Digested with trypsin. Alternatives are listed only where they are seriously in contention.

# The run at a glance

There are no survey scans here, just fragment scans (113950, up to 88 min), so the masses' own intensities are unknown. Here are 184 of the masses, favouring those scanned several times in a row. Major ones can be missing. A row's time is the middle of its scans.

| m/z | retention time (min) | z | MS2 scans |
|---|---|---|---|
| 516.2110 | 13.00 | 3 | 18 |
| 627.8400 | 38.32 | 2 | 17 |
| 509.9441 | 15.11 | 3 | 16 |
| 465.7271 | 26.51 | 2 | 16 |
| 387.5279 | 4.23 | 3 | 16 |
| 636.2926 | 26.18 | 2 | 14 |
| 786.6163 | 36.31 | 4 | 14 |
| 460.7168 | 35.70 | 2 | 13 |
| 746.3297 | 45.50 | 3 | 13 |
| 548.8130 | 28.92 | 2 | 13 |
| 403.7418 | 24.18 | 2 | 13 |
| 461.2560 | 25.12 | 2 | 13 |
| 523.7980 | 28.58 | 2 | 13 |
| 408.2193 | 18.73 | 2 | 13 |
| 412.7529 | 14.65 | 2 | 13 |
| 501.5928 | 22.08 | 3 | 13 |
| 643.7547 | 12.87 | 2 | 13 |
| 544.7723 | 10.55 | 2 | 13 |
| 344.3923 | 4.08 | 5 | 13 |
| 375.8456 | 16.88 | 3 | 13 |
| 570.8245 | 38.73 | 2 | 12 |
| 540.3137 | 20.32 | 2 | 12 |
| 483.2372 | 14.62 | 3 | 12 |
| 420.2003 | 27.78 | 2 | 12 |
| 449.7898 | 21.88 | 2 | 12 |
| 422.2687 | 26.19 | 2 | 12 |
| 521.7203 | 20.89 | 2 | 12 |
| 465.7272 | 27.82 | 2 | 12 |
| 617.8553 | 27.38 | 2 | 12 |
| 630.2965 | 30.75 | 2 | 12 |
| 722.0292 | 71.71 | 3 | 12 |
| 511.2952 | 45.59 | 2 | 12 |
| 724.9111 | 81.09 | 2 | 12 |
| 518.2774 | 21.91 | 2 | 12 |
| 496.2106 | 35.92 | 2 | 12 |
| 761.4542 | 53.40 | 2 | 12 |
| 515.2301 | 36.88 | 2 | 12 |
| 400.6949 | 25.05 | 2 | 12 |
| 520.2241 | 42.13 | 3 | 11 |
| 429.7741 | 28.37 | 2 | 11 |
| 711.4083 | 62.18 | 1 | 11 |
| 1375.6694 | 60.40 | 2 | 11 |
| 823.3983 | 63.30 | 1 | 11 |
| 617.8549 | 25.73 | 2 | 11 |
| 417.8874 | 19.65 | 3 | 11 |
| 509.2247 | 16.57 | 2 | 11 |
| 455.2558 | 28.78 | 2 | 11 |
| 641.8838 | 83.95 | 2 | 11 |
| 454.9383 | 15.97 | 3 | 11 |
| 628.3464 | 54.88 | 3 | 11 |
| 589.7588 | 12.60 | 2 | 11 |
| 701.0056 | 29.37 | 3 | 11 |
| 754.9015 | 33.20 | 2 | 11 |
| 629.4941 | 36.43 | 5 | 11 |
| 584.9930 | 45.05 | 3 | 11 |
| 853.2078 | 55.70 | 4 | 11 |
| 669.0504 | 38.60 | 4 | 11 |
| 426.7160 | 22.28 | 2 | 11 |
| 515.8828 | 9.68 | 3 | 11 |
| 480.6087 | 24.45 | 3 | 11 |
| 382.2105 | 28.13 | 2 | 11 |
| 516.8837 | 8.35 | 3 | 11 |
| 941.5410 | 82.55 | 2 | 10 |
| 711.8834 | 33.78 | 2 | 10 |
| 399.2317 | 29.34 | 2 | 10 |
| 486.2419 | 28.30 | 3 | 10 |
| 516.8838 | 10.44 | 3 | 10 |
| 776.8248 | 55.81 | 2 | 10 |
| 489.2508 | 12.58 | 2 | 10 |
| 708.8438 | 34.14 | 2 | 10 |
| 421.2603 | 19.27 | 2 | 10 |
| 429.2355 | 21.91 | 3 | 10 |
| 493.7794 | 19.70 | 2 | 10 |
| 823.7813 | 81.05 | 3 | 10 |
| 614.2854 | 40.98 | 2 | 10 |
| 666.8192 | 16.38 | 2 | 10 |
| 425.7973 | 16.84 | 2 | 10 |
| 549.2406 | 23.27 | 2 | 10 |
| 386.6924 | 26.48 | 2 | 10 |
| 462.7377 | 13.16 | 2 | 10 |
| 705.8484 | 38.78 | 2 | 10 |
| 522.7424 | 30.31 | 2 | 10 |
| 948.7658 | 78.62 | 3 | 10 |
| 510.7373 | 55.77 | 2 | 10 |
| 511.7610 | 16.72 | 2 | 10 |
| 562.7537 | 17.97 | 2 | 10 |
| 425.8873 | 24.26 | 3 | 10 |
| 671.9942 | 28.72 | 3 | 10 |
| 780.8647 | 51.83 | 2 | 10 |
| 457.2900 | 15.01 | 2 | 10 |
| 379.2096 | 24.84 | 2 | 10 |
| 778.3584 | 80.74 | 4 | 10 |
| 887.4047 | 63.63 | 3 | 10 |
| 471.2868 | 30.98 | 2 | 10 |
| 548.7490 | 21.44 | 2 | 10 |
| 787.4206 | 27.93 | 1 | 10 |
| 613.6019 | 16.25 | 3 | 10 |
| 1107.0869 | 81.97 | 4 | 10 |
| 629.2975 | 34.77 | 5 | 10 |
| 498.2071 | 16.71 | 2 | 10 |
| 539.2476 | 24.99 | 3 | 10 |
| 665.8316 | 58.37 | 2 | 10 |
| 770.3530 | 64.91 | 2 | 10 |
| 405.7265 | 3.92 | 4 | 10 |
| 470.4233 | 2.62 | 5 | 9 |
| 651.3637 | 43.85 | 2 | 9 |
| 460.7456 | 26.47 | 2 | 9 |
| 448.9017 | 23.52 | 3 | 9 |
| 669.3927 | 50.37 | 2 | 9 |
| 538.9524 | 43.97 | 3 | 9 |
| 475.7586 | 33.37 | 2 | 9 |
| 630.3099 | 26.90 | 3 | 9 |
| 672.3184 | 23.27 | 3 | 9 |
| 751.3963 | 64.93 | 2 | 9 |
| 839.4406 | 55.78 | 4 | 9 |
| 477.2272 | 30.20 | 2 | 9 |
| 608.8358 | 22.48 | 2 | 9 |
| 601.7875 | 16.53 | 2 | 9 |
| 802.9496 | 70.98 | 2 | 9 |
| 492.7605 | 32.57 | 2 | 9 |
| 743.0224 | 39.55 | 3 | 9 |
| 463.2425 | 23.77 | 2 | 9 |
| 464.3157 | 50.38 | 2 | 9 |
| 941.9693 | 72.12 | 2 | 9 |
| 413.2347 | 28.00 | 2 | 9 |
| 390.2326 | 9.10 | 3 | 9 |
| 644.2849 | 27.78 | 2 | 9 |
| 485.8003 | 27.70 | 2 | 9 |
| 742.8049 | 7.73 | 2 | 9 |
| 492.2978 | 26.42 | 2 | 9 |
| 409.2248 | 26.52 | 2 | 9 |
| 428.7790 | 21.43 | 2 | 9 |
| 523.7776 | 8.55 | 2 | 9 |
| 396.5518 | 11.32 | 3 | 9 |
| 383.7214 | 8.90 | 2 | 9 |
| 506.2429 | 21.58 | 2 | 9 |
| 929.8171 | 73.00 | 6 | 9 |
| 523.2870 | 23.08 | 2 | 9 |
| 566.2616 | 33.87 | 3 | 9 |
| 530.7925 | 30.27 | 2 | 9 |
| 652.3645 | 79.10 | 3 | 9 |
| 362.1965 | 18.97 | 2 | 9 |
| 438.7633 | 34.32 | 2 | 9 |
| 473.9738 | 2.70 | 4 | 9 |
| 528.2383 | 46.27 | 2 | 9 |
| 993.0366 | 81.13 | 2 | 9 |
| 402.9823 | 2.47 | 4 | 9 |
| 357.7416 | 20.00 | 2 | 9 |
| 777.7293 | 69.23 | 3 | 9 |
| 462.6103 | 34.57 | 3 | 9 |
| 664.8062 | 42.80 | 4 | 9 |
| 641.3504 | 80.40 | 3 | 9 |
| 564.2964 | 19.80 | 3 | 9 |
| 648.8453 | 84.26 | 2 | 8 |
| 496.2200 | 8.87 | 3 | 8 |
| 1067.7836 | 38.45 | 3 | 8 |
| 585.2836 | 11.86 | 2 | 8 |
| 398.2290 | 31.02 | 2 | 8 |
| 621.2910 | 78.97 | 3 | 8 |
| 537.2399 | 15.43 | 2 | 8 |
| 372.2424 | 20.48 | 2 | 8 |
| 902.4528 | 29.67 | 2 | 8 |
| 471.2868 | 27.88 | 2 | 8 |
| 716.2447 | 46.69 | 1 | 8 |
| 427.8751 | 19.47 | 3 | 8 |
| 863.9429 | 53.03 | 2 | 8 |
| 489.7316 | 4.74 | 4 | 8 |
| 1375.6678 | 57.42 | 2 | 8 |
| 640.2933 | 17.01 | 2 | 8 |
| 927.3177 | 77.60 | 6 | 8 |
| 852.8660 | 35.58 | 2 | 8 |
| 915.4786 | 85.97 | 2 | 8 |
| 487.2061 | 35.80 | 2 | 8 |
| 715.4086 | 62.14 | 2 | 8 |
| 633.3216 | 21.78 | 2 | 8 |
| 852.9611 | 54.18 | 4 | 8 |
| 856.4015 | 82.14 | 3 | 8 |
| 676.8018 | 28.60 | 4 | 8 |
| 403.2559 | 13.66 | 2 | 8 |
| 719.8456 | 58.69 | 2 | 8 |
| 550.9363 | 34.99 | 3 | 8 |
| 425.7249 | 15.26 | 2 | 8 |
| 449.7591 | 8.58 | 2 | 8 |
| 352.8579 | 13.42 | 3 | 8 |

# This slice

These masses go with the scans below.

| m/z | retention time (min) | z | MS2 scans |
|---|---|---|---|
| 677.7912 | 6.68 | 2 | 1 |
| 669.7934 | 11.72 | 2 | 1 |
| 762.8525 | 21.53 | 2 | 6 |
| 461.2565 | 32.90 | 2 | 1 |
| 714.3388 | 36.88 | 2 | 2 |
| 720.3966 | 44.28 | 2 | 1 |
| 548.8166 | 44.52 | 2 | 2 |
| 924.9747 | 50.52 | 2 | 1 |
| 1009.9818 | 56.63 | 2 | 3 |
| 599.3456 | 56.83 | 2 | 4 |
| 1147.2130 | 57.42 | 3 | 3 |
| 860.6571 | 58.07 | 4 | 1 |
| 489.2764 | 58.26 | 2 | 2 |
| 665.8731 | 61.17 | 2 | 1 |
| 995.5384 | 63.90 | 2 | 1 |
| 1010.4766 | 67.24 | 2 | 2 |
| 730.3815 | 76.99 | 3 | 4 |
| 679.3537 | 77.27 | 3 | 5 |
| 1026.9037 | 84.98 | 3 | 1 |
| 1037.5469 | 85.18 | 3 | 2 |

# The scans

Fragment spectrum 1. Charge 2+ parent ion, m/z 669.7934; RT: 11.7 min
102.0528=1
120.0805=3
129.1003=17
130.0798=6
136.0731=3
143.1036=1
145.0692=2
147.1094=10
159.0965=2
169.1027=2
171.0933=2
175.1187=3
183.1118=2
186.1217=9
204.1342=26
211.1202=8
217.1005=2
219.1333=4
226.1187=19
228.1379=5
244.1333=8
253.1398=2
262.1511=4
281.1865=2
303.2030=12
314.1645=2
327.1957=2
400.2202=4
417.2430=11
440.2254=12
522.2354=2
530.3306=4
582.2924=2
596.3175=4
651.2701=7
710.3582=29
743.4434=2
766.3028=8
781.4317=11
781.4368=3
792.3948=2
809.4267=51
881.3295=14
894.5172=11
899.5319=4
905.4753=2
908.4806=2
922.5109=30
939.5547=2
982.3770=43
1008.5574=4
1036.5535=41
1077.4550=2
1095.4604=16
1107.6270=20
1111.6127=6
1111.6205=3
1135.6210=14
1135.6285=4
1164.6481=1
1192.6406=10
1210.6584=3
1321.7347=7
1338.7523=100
Sequence: GSVITDDEMESR [confident]
Annotated peaks: 982.3770 y8; 226.1187 b3-H2O; 1095.4604 y9; 881.3295 y7; 766.3028 y6; 651.2701 y5; 262.1511 y2; 175.1187 y1; 522.2354 y4

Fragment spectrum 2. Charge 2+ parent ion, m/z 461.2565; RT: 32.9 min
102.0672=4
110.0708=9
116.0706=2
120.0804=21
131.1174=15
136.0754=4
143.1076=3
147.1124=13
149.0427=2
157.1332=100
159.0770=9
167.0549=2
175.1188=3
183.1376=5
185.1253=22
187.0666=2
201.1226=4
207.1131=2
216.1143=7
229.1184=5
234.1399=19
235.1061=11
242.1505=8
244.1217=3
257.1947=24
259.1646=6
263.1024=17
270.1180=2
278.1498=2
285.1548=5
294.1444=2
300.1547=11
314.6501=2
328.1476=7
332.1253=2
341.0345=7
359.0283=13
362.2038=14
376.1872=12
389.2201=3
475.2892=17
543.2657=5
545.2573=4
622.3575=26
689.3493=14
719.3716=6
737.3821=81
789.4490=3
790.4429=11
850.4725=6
Sequence: ALDFLQSK [confident]
Annotated peaks: 157.1332 a2; 737.3821 y6; 622.3575 y5; 185.1253 b2; 120.0804 immonium F; 263.1024 int DF; 475.2892 y4; 362.2038 y3; 147.1124 y1; 376.1872 int LDF; 235.1061 int DF-CO; 300.1547 b3; 242.1505 int LQ; 850.4725 y7; 719.3716 y6-H2O; 229.1184 int LD; 201.1226 int LD-CO; 389.2201 int FLQ

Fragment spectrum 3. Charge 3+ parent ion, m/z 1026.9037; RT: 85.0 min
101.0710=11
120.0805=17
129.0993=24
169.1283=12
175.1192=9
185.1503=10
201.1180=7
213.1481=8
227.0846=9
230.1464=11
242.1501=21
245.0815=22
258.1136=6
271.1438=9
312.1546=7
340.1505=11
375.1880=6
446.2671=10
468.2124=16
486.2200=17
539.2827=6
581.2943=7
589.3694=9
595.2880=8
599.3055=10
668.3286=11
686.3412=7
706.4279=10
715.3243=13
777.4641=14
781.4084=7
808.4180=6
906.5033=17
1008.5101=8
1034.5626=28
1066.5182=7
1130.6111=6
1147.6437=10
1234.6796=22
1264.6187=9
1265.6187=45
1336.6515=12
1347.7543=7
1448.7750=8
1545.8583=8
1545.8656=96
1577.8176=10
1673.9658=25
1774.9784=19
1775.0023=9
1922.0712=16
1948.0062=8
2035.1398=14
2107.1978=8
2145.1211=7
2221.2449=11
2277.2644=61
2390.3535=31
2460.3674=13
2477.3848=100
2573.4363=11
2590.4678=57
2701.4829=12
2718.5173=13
Sequence: EDLQLSLGNALFTKPTLSIQEAFLGTLR isolated at M+3 [confident]
Annotated peaks: 2477.3848 y23; 1545.8656 y14; 2277.2644 y21; 2590.4678 y24; 2390.3535 y22; 1034.5626 y9; 1673.9658 y15; 245.0815 b2; 1234.6796 y11; 242.1501 int LQ; 120.0805 immonium F; 906.5033 y8; 486.2200 b4; 468.2124 b4-H2O; 1922.0712 y17; 2035.1398 y18; 777.4641 y7; 2718.5173 y25; 2460.3674 y23-NH3; 2701.4829 y25-NH3; 340.1505 b3-H2O; 668.3286 b6-H2O; 101.0710 immonium Q; 2573.4363 y24-NH3; 446.2671 y4; 1147.6437 y10; 599.3055 b5; 706.4279 y6; 175.1192 y1; 1775.0023 y16; 686.3412 b6; 581.2943 b5-H2O; 1347.7543 y12; 781.4084 b7-H2O; 1130.6111 y10-NH3

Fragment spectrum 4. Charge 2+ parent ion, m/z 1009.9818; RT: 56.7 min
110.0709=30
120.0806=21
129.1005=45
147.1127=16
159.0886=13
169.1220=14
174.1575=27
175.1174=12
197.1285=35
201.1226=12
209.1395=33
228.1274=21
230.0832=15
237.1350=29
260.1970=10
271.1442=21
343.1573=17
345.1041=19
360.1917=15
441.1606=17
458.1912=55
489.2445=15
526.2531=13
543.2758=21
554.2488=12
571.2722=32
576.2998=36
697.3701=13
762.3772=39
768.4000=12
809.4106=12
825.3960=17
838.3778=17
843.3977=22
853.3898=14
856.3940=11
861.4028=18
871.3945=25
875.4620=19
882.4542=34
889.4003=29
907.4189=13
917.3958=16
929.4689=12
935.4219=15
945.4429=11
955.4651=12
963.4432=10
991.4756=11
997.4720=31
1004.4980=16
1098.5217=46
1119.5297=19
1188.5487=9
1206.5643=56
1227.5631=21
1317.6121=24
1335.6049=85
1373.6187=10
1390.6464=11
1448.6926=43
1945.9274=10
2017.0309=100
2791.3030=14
Sequence: LNDDLIESDELWSNDLK [confident]
Annotated peaks: 1335.6049 y11; 1206.5643 y10; 458.1912 b4; 129.1005 y1-H2O; 1448.6926 y12; 762.3772 y6; 576.2998 y5; 571.2722 b5; 543.2758 a5; 875.4620 y7; 345.1041 int NDD; 1119.5297 y9; 343.1573 b3; 441.1606 b4-NH3; 1004.4980 y8; 147.1127 y1; 554.2488 b5-NH3; 260.1970 y2; 1188.5487 y10-H2O

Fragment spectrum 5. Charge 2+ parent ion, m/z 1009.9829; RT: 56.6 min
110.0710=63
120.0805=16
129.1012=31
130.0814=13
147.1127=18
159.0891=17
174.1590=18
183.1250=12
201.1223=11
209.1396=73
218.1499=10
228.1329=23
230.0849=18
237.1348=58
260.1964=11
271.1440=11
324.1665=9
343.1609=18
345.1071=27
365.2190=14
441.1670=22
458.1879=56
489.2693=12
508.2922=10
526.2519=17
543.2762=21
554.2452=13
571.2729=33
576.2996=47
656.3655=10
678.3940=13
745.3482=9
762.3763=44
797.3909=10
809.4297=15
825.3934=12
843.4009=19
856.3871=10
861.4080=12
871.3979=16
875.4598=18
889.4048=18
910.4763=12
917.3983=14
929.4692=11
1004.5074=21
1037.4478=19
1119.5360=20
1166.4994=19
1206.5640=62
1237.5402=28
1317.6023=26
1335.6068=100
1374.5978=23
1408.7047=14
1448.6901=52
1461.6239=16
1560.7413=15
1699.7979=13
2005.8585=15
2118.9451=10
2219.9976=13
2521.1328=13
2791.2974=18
Same precursor as scan 4 and at about the same time. The peaks in common include scan 4's y5, y6, y7, y8, y9, y10, y11 and y12.
Sequence: LNDDLIESDELWSNDLK [confident]
Annotated peaks: 1335.6068 y11; 1206.5640 y10; 458.1879 b4; 1448.6901 y12; 576.2996 y5; 762.3763 y6; 571.2729 b5; 129.1012 y1-H2O; 345.1071 int NDD; 1317.6023 y11-H2O; 228.1329 b2; 441.1670 b4-NH3; 543.2762 a5; 1004.5074 y8; 1119.5360 y9; 343.1609 b3; 875.4598 y7; 147.1127 y1; 159.0891 immonium W; 554.2452 b5-NH3; 489.2693 y4; 260.1964 y2; 745.3482 y6-NH3

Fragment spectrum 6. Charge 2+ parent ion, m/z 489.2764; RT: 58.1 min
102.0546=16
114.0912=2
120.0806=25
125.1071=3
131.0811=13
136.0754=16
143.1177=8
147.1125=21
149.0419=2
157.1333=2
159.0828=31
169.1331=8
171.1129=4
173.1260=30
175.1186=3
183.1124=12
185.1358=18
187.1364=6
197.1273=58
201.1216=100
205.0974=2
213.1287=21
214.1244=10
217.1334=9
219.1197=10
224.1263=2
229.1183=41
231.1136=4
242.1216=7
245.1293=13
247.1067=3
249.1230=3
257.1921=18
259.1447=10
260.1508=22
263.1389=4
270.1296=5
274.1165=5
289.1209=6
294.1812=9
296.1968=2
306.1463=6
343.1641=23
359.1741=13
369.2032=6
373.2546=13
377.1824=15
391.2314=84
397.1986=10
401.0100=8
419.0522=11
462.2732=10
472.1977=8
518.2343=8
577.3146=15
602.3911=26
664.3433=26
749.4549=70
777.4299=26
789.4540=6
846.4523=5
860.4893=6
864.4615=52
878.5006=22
Sequence: LSLSWPFK [confident]
Annotated peaks: 201.1216 b2; 391.2314 y3; 864.4615 y7; 173.1260 a2; 664.3433 y5; 777.4299 y6; 120.0806 immonium F; 147.1125 y1; 577.3146 y4; 183.1124 b2-H2O; 294.1812 y2; 846.4523 y7-H2O; 296.1968 b3-H2O

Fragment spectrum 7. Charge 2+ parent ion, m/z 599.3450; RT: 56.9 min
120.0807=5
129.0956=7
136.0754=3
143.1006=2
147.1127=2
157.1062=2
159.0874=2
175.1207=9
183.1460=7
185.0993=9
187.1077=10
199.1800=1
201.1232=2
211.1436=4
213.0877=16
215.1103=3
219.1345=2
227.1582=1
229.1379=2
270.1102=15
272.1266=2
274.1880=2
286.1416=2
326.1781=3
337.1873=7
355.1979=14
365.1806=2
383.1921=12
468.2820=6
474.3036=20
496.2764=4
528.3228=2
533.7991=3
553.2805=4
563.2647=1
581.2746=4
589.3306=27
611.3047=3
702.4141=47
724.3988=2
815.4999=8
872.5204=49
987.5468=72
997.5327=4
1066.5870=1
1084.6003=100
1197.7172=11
Sequence: IPDGLLDSLVR [confident]
Annotated peaks: 1084.6003 y10; 987.5468 y9; 872.5204 y8; 702.4141 y6; 589.3306 y5; 474.3036 y4; 213.0877 int PD; 270.1102 int PDG; 355.1979 a4; 383.1921 b4; 175.1207 y1; 815.4999 y7; 468.2820 a5; 496.2764 b5; 211.1436 b2; 533.7991 y10-H2O^2+; 611.3047 int PDGLLD; 365.1806 b4-H2O; 286.1416 int DGL; 274.1880 y2; 201.1232 int SL; 1066.5870 y10-H2O

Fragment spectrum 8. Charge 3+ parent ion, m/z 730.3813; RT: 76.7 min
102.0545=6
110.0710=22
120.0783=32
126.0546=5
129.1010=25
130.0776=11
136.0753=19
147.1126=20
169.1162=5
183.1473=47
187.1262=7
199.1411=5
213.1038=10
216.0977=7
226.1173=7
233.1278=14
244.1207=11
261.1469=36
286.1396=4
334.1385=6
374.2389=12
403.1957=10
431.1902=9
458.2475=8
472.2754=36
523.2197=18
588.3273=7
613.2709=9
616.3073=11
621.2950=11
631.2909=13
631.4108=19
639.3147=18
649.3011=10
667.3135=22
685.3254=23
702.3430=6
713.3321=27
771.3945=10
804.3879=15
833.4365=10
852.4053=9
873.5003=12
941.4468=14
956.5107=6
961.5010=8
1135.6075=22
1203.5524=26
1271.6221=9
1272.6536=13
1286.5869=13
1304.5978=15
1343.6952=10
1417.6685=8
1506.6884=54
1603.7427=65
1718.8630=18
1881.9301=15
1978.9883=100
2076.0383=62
Sequence: LPPYFDIAHFDTIADVLNK [confident]
Annotated peaks: 1978.9883 y17; 2076.0383 y18; 183.1473 a2; 120.0783 immonium F; 129.1010 y1-H2O; 1135.6075 y10; 110.0710 immonium H; 147.1126 y1; 136.0753 immonium Y; 1718.8630 y15; 523.2197 int PYFD; 1881.9301 y16; 1272.6536 y11; 873.5003 y8; 374.2389 y3; 1343.6952 y12; 1417.6685 b12; 588.3273 y5; 286.1396 int ADV

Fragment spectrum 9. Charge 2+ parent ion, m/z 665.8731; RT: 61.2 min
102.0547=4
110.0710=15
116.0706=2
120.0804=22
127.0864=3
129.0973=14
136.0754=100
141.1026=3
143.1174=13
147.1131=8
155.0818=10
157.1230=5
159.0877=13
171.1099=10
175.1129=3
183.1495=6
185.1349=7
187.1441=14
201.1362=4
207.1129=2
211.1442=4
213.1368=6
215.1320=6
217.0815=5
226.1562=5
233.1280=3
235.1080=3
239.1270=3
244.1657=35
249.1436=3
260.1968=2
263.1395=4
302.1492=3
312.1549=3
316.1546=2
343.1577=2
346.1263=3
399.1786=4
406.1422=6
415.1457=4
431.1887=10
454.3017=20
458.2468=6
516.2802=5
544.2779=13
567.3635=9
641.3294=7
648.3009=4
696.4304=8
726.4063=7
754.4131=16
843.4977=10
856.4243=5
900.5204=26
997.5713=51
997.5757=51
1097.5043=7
Sequence: GLYPGFELPLPK [confident]
Annotated peaks: 136.0754 immonium Y; 997.5713 y9; 244.1657 y2; 900.5204 y8; 120.0804 immonium F; 454.3017 y4; 544.2779 int PGFEL; 143.1174 a2; 843.4977 y7; 155.0818 int PG; 147.1131 y1; 696.4304 y6; 641.3294 int PGFELP; 183.1495 int LP-CO; 226.1562 y2-H2O; 211.1442 int LP; 102.0547 immonium E; 127.0864 int PG-CO; 302.1492 int PGF

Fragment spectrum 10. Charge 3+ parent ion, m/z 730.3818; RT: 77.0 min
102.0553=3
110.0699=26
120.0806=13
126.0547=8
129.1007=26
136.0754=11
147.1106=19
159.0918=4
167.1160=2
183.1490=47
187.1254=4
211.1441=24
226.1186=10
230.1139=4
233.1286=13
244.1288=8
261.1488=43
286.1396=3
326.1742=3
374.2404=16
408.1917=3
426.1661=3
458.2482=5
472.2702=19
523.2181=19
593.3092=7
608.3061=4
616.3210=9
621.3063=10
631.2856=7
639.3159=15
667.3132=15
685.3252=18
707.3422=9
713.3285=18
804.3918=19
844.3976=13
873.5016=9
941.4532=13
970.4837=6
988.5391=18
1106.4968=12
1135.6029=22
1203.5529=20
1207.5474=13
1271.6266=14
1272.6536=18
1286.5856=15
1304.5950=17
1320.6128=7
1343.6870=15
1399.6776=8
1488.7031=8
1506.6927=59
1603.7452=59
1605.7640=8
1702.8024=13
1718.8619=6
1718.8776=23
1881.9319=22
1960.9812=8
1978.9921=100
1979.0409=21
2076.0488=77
The same precursor as scan 8 and at about the same time. Recurring here: scan 8's y8, y10, y11, y12, y15, y16, y17 and y18.
Sequence: LPPYFDIAHFDTIADVLNK [confident]
Annotated peaks: 1978.9921 y17; 2076.0488 y18; 183.1490 a2; 110.0699 immonium H; 129.1007 y1-H2O; 211.1441 b2; 1718.8776 y15; 1135.6029 y10; 1881.9319 y16; 523.2181 int PYFD; 147.1106 y1; 988.5391 y9; 1272.6536 y11; 374.2404 y3; 1343.6870 y12; 120.0806 immonium F; 136.0754 immonium Y; 873.5016 y8; 707.3422 int PYFDIA; 1960.9812 y17-H2O; 244.1288 y2-NH3; 1399.6776 b12-H2O; 426.1661 int YFD; 408.1917 int PYF; 286.1396 int ADV

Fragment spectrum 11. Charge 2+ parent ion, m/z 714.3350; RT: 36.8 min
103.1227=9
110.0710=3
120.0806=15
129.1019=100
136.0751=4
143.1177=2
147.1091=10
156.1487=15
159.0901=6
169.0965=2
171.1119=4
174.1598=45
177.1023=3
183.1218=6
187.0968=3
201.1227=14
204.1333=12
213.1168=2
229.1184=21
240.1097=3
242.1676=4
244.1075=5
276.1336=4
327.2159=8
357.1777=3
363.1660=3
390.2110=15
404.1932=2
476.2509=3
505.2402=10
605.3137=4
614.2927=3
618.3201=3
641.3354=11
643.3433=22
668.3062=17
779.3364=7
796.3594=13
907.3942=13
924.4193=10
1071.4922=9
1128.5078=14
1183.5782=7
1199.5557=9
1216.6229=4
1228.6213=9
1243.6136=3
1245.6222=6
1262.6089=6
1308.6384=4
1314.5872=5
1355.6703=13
Sequence: LDAGFQQYDWGK [confident]
Annotated peaks: 129.1019 y1-H2O; 229.1184 b2; 668.3062 y5; 120.0806 immonium F; 390.2110 y3; 1128.5078 y9; 201.1227 a2; 796.3594 y6; 907.3942 y7-NH3; 204.1333 y2; 505.2402 y4; 924.4193 y7; 1199.5557 y10; 1071.4922 y8; 779.3364 y6-NH3; 159.0901 immonium W; 1314.5872 y11; 136.0751 immonium Y; 276.1336 int AGF; 614.2927 b6-H2O; 357.1777 b4; 404.1932 int FQQ

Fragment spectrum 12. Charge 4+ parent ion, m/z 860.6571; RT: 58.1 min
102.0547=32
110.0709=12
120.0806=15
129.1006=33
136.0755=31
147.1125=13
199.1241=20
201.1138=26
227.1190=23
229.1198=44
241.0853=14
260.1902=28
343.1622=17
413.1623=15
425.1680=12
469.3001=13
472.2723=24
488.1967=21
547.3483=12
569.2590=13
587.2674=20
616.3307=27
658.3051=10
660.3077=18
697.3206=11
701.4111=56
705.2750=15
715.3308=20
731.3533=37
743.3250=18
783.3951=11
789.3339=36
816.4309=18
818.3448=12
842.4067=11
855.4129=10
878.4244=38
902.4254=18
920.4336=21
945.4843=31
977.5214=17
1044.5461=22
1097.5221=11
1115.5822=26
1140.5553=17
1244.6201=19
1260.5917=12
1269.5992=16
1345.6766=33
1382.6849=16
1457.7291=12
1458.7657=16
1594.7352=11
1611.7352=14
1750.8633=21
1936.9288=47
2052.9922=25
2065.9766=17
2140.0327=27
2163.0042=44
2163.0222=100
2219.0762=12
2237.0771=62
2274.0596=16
Sequence: LGLDETYAGVEEPEGEYELTEAVEDGPRPFK [probable]
Annotated peaks: 2163.0222 y19; 701.4111 y6; 1936.9288 y17; 129.1006 y1-H2O; 1345.6766 y12; 102.0547 immonium E; 945.4843 y8; 136.0755 immonium Y; 1115.5822 y10; 1044.5461 y9; 920.4336 b9; 1750.8633 y15; 1244.6201 y11; 816.4309 y7; 902.4254 b9-H2O; 2065.9766 y18; 2274.0596 y20-H2O; 1458.7657 y13; 120.0806 immonium F; 705.2750 int PEGEYE; 147.1125 y1; 1260.5917 y22^2+

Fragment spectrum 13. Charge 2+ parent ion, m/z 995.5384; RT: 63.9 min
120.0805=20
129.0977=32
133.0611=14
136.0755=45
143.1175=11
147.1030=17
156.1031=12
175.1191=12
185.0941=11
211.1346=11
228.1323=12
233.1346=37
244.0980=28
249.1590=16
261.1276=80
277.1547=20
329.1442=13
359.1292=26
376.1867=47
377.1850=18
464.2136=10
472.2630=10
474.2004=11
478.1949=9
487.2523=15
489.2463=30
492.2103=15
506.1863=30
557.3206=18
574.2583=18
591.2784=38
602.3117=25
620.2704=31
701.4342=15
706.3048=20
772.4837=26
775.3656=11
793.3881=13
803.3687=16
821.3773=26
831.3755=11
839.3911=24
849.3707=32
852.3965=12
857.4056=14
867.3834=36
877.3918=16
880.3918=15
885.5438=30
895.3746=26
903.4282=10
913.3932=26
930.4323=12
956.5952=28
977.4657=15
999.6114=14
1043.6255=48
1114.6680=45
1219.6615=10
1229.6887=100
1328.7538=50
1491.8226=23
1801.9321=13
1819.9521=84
Sequence: GIPSGSYVDASALAVIQSVR [confident]
Annotated peaks: 1229.6887 y12; 1819.9521 y18; 1328.7538 y13; 1043.6255 y10; 1114.6680 y11; 136.0755 immonium Y; 591.2784 int PSGSYV; 885.5438 y8; 956.5952 y9; 1491.8226 y14; 492.2103 int PSGSY; 701.4342 y6; 1801.9321 y18-H2O; 329.1442 int PSGS; 175.1191 y1; 143.1175 a2

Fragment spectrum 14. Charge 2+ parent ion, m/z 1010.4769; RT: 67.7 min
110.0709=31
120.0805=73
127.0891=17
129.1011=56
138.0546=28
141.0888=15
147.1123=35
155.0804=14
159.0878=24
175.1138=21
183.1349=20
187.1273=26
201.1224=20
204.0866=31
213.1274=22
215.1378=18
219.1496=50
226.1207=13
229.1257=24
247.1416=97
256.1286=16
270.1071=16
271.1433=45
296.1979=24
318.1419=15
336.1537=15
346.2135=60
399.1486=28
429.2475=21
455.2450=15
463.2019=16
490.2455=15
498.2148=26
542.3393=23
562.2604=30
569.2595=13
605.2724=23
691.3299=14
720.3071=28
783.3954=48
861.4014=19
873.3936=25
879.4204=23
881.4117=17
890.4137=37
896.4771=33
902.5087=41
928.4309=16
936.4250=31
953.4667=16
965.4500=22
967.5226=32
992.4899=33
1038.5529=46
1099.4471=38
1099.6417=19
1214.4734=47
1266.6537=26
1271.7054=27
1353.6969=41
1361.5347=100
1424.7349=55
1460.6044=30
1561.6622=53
Sequence: FVVLTVFDTYDDDDEVK [confident]
Annotated peaks: 1361.5347 y11; 247.1416 b2; 120.0805 immonium F; 346.2135 b3; 129.1011 y1-H2O; 1561.6622 y13; 219.1496 a2; 1214.4734 y10; 1099.4471 y9; 147.1123 y1; 1460.6044 y12; 720.3071 y6; 542.3393 b5-H2O; 605.2724 y5; 928.4309 y16-NH3^2+; 490.2455 y4

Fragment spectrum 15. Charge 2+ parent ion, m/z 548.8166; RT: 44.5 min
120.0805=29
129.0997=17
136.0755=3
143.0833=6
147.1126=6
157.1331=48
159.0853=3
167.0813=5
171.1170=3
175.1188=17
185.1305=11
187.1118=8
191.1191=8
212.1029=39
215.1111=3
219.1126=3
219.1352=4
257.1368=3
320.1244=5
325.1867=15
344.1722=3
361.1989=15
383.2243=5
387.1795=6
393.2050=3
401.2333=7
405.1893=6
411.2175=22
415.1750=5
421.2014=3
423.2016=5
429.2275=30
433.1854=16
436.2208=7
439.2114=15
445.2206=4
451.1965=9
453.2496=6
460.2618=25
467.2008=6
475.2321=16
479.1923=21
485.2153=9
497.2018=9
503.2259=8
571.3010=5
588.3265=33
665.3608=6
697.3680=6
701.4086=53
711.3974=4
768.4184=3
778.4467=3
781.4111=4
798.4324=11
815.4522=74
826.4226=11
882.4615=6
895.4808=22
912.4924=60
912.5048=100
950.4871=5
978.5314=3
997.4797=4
Sequence: ALPNLQVWR [probable]; else AIPNLQVWR [unlikely]
I/L variants: identical fragment masses.
Annotated peaks for the leading candidate: 912.5048 y7; 815.4522 y6; 701.4086 y5; 157.1331 a2; 212.1029 int PN; 588.3265 y4; 460.2618 y3; 895.4808 y7-NH3; 175.1188 y1; 361.1989 y2; 325.1867 int LPN; 798.4324 y6-NH3; 185.1305 b2; 571.3010 y4-NH3; 344.1722 y2-NH3

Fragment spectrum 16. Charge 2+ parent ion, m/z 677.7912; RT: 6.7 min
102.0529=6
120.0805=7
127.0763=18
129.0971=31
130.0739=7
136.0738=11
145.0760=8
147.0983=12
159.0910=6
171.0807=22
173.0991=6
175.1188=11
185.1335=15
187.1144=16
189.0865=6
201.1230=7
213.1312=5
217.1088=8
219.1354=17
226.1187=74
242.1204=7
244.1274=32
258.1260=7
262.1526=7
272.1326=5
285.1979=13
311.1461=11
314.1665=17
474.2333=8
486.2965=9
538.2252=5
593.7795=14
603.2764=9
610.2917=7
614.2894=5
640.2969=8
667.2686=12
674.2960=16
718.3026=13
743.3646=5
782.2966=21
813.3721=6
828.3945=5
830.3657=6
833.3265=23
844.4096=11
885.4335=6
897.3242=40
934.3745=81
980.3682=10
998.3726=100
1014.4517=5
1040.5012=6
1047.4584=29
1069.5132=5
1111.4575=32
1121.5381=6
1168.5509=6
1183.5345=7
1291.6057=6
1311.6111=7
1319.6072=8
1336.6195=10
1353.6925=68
Against scan 1, the neutral mass is about 16.00 Da heavier. The peaks in common include scan 1's y1 and y2. Shifted by that mass: scan 1's y4 to 538.2252, y5 to 667.2686, y6 to 782.2966, y7 to 897.3242, y8 to 998.3726.
Sequence: GSVITDDEM(ox)ESR [confident]
Annotated peaks: 998.3726 y8; 934.3745 y8-CH4SO; 226.1187 b3-H2O; 897.3242 y7; 1111.4575 y9; 244.1274 b3; 1047.4584 y9-CH4SO; 833.3265 y7-CH4SO; 782.2966 y6; 718.3026 y6-CH4SO; 667.2686 y5; 175.1188 y1; 980.3682 y8-H2O; 603.2764 y5-CH4SO; 474.2333 y4-CH4SO; 262.1526 y2; 538.2252 y4

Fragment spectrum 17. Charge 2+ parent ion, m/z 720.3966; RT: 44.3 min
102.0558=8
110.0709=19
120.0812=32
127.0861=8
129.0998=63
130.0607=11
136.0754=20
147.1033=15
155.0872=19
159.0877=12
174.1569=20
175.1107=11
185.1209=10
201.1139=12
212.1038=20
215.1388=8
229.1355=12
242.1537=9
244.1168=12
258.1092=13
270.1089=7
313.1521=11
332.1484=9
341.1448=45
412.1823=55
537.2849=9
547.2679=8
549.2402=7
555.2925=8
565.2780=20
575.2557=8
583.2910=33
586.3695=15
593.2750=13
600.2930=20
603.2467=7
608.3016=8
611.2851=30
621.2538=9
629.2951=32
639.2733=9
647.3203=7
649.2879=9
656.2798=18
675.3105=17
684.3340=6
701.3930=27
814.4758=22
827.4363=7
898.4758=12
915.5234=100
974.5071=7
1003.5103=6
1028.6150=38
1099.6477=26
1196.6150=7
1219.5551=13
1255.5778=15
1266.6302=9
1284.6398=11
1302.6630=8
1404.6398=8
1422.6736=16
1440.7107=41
Sequence: (+26)-AGGEAITLDQLAVR [probable]
Annotated peaks: 915.5234 y8; 412.1823 b5; 341.1448 b4; 1028.6150 y9; 701.3930 y6; 1099.6477 y10; 814.4758 y7; 212.1038 b3; 586.3695 y5; 258.1092 int GEA; 313.1521 a4; 102.0558 immonium E; 608.3016 b7-H2O; 127.0861 a2

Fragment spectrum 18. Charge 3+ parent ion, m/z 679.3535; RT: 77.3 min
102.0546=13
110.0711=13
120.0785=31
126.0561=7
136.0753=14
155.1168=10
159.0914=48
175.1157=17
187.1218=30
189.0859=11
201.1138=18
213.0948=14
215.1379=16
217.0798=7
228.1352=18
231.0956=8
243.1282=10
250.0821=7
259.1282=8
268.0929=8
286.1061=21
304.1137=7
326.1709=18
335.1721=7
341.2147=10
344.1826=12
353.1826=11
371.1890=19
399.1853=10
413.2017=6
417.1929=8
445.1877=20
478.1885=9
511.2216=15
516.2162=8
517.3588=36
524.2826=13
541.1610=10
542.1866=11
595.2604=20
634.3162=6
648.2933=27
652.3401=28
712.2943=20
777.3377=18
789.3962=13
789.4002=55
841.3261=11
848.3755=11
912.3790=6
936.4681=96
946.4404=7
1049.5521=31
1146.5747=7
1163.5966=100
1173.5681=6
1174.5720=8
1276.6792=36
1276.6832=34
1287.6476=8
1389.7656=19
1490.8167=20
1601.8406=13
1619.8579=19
Sequence: ESSIETIINIFHQYSVR [confident]
Annotated peaks: 1163.5966 y9; 936.4681 y7; 789.4002 y6; 1276.6792 y10; 1049.5521 y8; 120.0785 immonium F; 652.3401 y5; 286.1061 b3-H2O; 1490.8167 y12; 1619.8579 y13; 1389.7656 y11; 228.1352 int IN; 326.1709 int IET-H2O; 215.1379 int TI; 136.0753 immonium Y; 1601.8406 y13-H2O; 524.2826 y4; 102.0546 a1; 110.0711 immonium H; 344.1826 int IET; 189.0859 a2; 399.1853 b4-H2O; 516.2162 int HQYS; 231.0956 int ET; 1146.5747 y9-NH3; 217.0798 b2; 304.1137 b3

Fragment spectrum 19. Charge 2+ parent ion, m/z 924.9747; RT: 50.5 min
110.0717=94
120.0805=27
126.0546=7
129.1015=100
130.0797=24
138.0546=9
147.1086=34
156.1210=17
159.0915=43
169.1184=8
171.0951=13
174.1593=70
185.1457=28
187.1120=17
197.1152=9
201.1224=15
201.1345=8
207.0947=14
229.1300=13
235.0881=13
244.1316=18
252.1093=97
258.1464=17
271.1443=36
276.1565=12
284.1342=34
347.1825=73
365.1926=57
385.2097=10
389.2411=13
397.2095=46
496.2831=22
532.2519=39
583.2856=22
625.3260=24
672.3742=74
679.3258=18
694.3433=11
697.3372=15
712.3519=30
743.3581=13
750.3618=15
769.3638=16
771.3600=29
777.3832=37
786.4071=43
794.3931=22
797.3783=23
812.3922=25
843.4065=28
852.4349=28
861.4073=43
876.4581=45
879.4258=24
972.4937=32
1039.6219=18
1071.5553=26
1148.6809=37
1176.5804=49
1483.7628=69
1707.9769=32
Sequence: HNLPDTVVWNPWIEK isolated at M+1 [confident]
Annotated peaks: 129.1015 y1-H2O; 252.1093 b2; 110.0717 immonium H; 672.3742 y5; 347.1825 b3-H2O; 1483.7628 y12; 365.1926 b3; 1176.5804 b10; 876.4581 b8; 159.0915 immonium W; 786.4071 y6; 777.3832 b7; 972.4937 y7; 1071.5553 y8; 258.1464 y2-H2O; 201.1224 int TV; 389.2411 y3; 276.1565 y2

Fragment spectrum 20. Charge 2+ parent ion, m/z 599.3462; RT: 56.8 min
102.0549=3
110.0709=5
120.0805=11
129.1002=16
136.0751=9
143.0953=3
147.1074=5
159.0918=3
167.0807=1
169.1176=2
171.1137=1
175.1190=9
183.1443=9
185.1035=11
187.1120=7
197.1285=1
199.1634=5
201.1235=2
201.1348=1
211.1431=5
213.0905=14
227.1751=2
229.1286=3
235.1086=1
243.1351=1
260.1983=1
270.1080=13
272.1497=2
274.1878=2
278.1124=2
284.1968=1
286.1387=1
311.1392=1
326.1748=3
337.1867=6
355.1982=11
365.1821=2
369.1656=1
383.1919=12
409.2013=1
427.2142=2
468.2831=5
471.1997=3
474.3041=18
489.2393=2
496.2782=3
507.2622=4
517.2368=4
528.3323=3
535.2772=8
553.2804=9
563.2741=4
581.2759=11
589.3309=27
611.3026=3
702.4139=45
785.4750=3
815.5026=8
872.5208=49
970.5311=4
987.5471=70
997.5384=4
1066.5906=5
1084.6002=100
Same precursor as scan 7 and at about the same time. Recurring here: that scan's y2, y4, y5, y6, y7, y8, y9 and y10.
Sequence: IPDGLLDSLVR [confident]
Annotated peaks: 1084.6002 y10; 987.5471 y9; 872.5208 y8; 702.4139 y6; 589.3309 y5; 474.3041 y4; 270.1080 int PDG; 383.1919 b4; 355.1982 a4; 175.1190 y1; 815.5026 y7; 1066.5906 y10-H2O; 468.2831 a5; 211.1431 b2; 496.2782 b5; 611.3026 int PDGLLD; 326.1748 b3; 227.1751 int LL; 201.1235 int SL; 365.1821 b4-H2O; 274.1878 y2; 171.1137 int GL; 284.1968 int GLL; 286.1387 int DGL

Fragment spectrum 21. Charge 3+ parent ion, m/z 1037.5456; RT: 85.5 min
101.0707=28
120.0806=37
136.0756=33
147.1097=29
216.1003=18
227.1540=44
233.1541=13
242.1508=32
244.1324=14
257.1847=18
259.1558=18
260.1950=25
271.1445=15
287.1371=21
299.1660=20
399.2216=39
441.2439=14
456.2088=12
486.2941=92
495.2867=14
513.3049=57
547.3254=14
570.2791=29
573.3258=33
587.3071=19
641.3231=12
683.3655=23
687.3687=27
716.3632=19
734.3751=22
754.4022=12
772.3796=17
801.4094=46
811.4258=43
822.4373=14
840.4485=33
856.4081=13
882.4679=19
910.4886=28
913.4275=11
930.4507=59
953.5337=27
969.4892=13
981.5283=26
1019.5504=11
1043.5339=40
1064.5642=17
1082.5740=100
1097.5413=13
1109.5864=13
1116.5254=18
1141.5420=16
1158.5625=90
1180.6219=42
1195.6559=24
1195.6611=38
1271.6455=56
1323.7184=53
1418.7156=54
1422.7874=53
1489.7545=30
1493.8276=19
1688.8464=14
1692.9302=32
Sequence: ILSQAPTELELQVAQAFIDLENNSPELK [confident]
Annotated peaks: 1082.5740 b10; 486.2941 y4; 1158.5625 y10; 930.4507 y8; 513.3049 b5; 1271.6455 y11; 1418.7156 y12; 1422.7874 b13; 1323.7184 b12; 801.4094 y7; 1043.5339 y9; 120.0806 immonium F; 840.4485 b8; 573.3258 y5; 1692.9302 b16; 242.1508 int LQ; 1489.7545 y13; 570.2791 int PTELE; 101.0707 immonium Q; 953.5337 b9; 687.3687 y6; 260.1950 y2; 1195.6559 b11; 683.3655 int PTELEL; 287.1371 int SQA; 1493.8276 b14; 216.1003 int SQ; 1064.5642 b10-H2O; 1141.5420 y10-NH3; 1688.8464 y15; 822.4373 b8-H2O; 495.2867 b5-H2O; 913.4275 y8-NH3

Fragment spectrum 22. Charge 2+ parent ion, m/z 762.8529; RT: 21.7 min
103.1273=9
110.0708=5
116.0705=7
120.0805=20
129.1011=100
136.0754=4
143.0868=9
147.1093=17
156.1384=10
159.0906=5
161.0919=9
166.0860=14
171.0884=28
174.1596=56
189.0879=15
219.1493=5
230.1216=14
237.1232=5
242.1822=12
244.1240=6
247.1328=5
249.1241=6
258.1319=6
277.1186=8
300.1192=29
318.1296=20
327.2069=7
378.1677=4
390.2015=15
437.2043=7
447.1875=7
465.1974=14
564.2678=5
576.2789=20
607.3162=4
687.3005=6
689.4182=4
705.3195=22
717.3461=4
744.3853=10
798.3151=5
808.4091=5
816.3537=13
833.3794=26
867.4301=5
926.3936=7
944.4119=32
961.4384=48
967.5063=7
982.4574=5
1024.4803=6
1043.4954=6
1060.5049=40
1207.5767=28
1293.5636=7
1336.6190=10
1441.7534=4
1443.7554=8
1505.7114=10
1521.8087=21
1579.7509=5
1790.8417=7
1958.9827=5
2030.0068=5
Sequence: STEFVQQEWNEK [confident]
Annotated peaks: 129.1011 y1-H2O; 961.4384 y7; 1060.5049 y8; 944.4119 y7-NH3; 300.1192 b3-H2O; 1207.5767 y9; 833.3794 y6; 705.3195 y5; 120.0805 immonium F; 576.2789 y4; 318.1296 b3; 189.0879 b2; 390.2015 y3; 465.1974 b4; 816.3537 y6-NH3; 1336.6190 y10; 161.0919 a2; 277.1186 int EF; 437.2043 a4; 447.1875 b4-H2O; 249.1241 int EF-CO; 159.0906 immonium W; 564.2678 b5; 378.1677 int TEF

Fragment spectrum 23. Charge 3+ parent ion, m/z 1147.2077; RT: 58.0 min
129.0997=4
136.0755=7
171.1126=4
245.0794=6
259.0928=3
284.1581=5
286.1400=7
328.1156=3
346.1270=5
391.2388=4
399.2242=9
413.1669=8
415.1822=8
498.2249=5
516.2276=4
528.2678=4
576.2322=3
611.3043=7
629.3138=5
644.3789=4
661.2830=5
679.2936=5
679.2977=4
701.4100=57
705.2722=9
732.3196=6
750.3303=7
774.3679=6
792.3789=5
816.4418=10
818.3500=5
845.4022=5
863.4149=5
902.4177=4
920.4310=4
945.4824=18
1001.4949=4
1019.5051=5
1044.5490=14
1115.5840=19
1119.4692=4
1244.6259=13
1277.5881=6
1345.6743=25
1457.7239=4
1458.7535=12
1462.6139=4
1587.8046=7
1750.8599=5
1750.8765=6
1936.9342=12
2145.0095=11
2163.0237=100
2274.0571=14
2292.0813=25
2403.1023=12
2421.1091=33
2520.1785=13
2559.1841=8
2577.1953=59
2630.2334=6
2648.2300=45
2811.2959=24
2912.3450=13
Same neutral mass as scan 12, in a different charge state and at about the same time. Recurring here: that scan's y9, y10, y11, y12, y13, y15, y17 and y19.
Sequence: LGLDETYAGVEEPEGEYELTEAVEDGPRPFK [confident]
Annotated peaks: 2163.0237 y19; 2577.1953 y23; 701.4100 y6; 2648.2300 y24; 2421.1091 y21; 2292.0813 y20; 1345.6743 y12; 2811.2959 y25; 1115.5840 y10; 945.4824 y8; 2274.0571 y20-H2O; 1044.5490 y9; 1244.6259 y11; 2520.1785 y22; 2912.3450 y26; 2403.1023 y21-H2O; 1936.9342 y17; 1458.7535 y13; 2145.0095 y19-H2O; 816.4418 y7; 399.2242 b4; 705.2722 int PEGEYE; 413.1669 int EPEG; 415.1822 int GLDE; 2559.1841 y23-H2O; 286.1400 int GLD; 1587.8046 y14; 611.3043 b6-H2O; 136.0755 immonium Y; 774.3679 b7-H2O; 2630.2334 y24-H2O; 1277.5881 b12; 845.4022 b8-H2O; 792.3789 b7; 1019.5051 b10; 346.1270 int DET; 1750.8599 y15; 863.4149 b8; 629.3138 b6; 171.1126 b2; 902.4177 b9-H2O; 920.4310 b9; 528.2678 b5; 1001.4949 b10-H2O; 328.1156 int DET-H2O; 576.2322 int PEGEY; 259.0928 int EE

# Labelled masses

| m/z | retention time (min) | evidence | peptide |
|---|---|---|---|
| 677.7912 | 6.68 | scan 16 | GSVITDDEM(ox)ESR |
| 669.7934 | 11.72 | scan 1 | GSVITDDEMESR |
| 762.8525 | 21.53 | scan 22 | STEFVQQEWNEK |
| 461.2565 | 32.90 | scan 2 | ALDFLQSK |
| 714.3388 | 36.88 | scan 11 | LDAGFQQYDWGK |
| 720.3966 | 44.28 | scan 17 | (+26)-AGGEAITLDQLAVR |
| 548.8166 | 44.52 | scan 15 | ALPNLQVWR |
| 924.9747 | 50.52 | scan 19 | HNLPDTVVWNPWIEK isolated at M+1 |
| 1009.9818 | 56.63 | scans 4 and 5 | LNDDLIESDELWSNDLK |
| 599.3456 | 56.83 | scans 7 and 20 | IPDGLLDSLVR |
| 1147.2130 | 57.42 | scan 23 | LGLDETYAGVEEPEGEYELTEAVEDGPRPFK |
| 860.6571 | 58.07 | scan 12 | LGLDETYAGVEEPEGEYELTEAVEDGPRPFK |
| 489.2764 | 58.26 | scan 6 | LSLSWPFK |
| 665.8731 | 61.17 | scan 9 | GLYPGFELPLPK |
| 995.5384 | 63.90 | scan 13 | GIPSGSYVDASALAVIQSVR |
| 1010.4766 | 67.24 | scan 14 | FVVLTVFDTYDDDDEVK |
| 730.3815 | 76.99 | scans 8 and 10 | LPPYFDIAHFDTIADVLNK |
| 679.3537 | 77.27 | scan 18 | ESSIETIINIFHQYSVR |
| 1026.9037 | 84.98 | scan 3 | EDLQLSLGNALFTKPTLSIQEAFLGTLR isolated at M+3 |
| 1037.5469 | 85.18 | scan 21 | ILSQAPTELELQVAQAFIDLENNSPELK |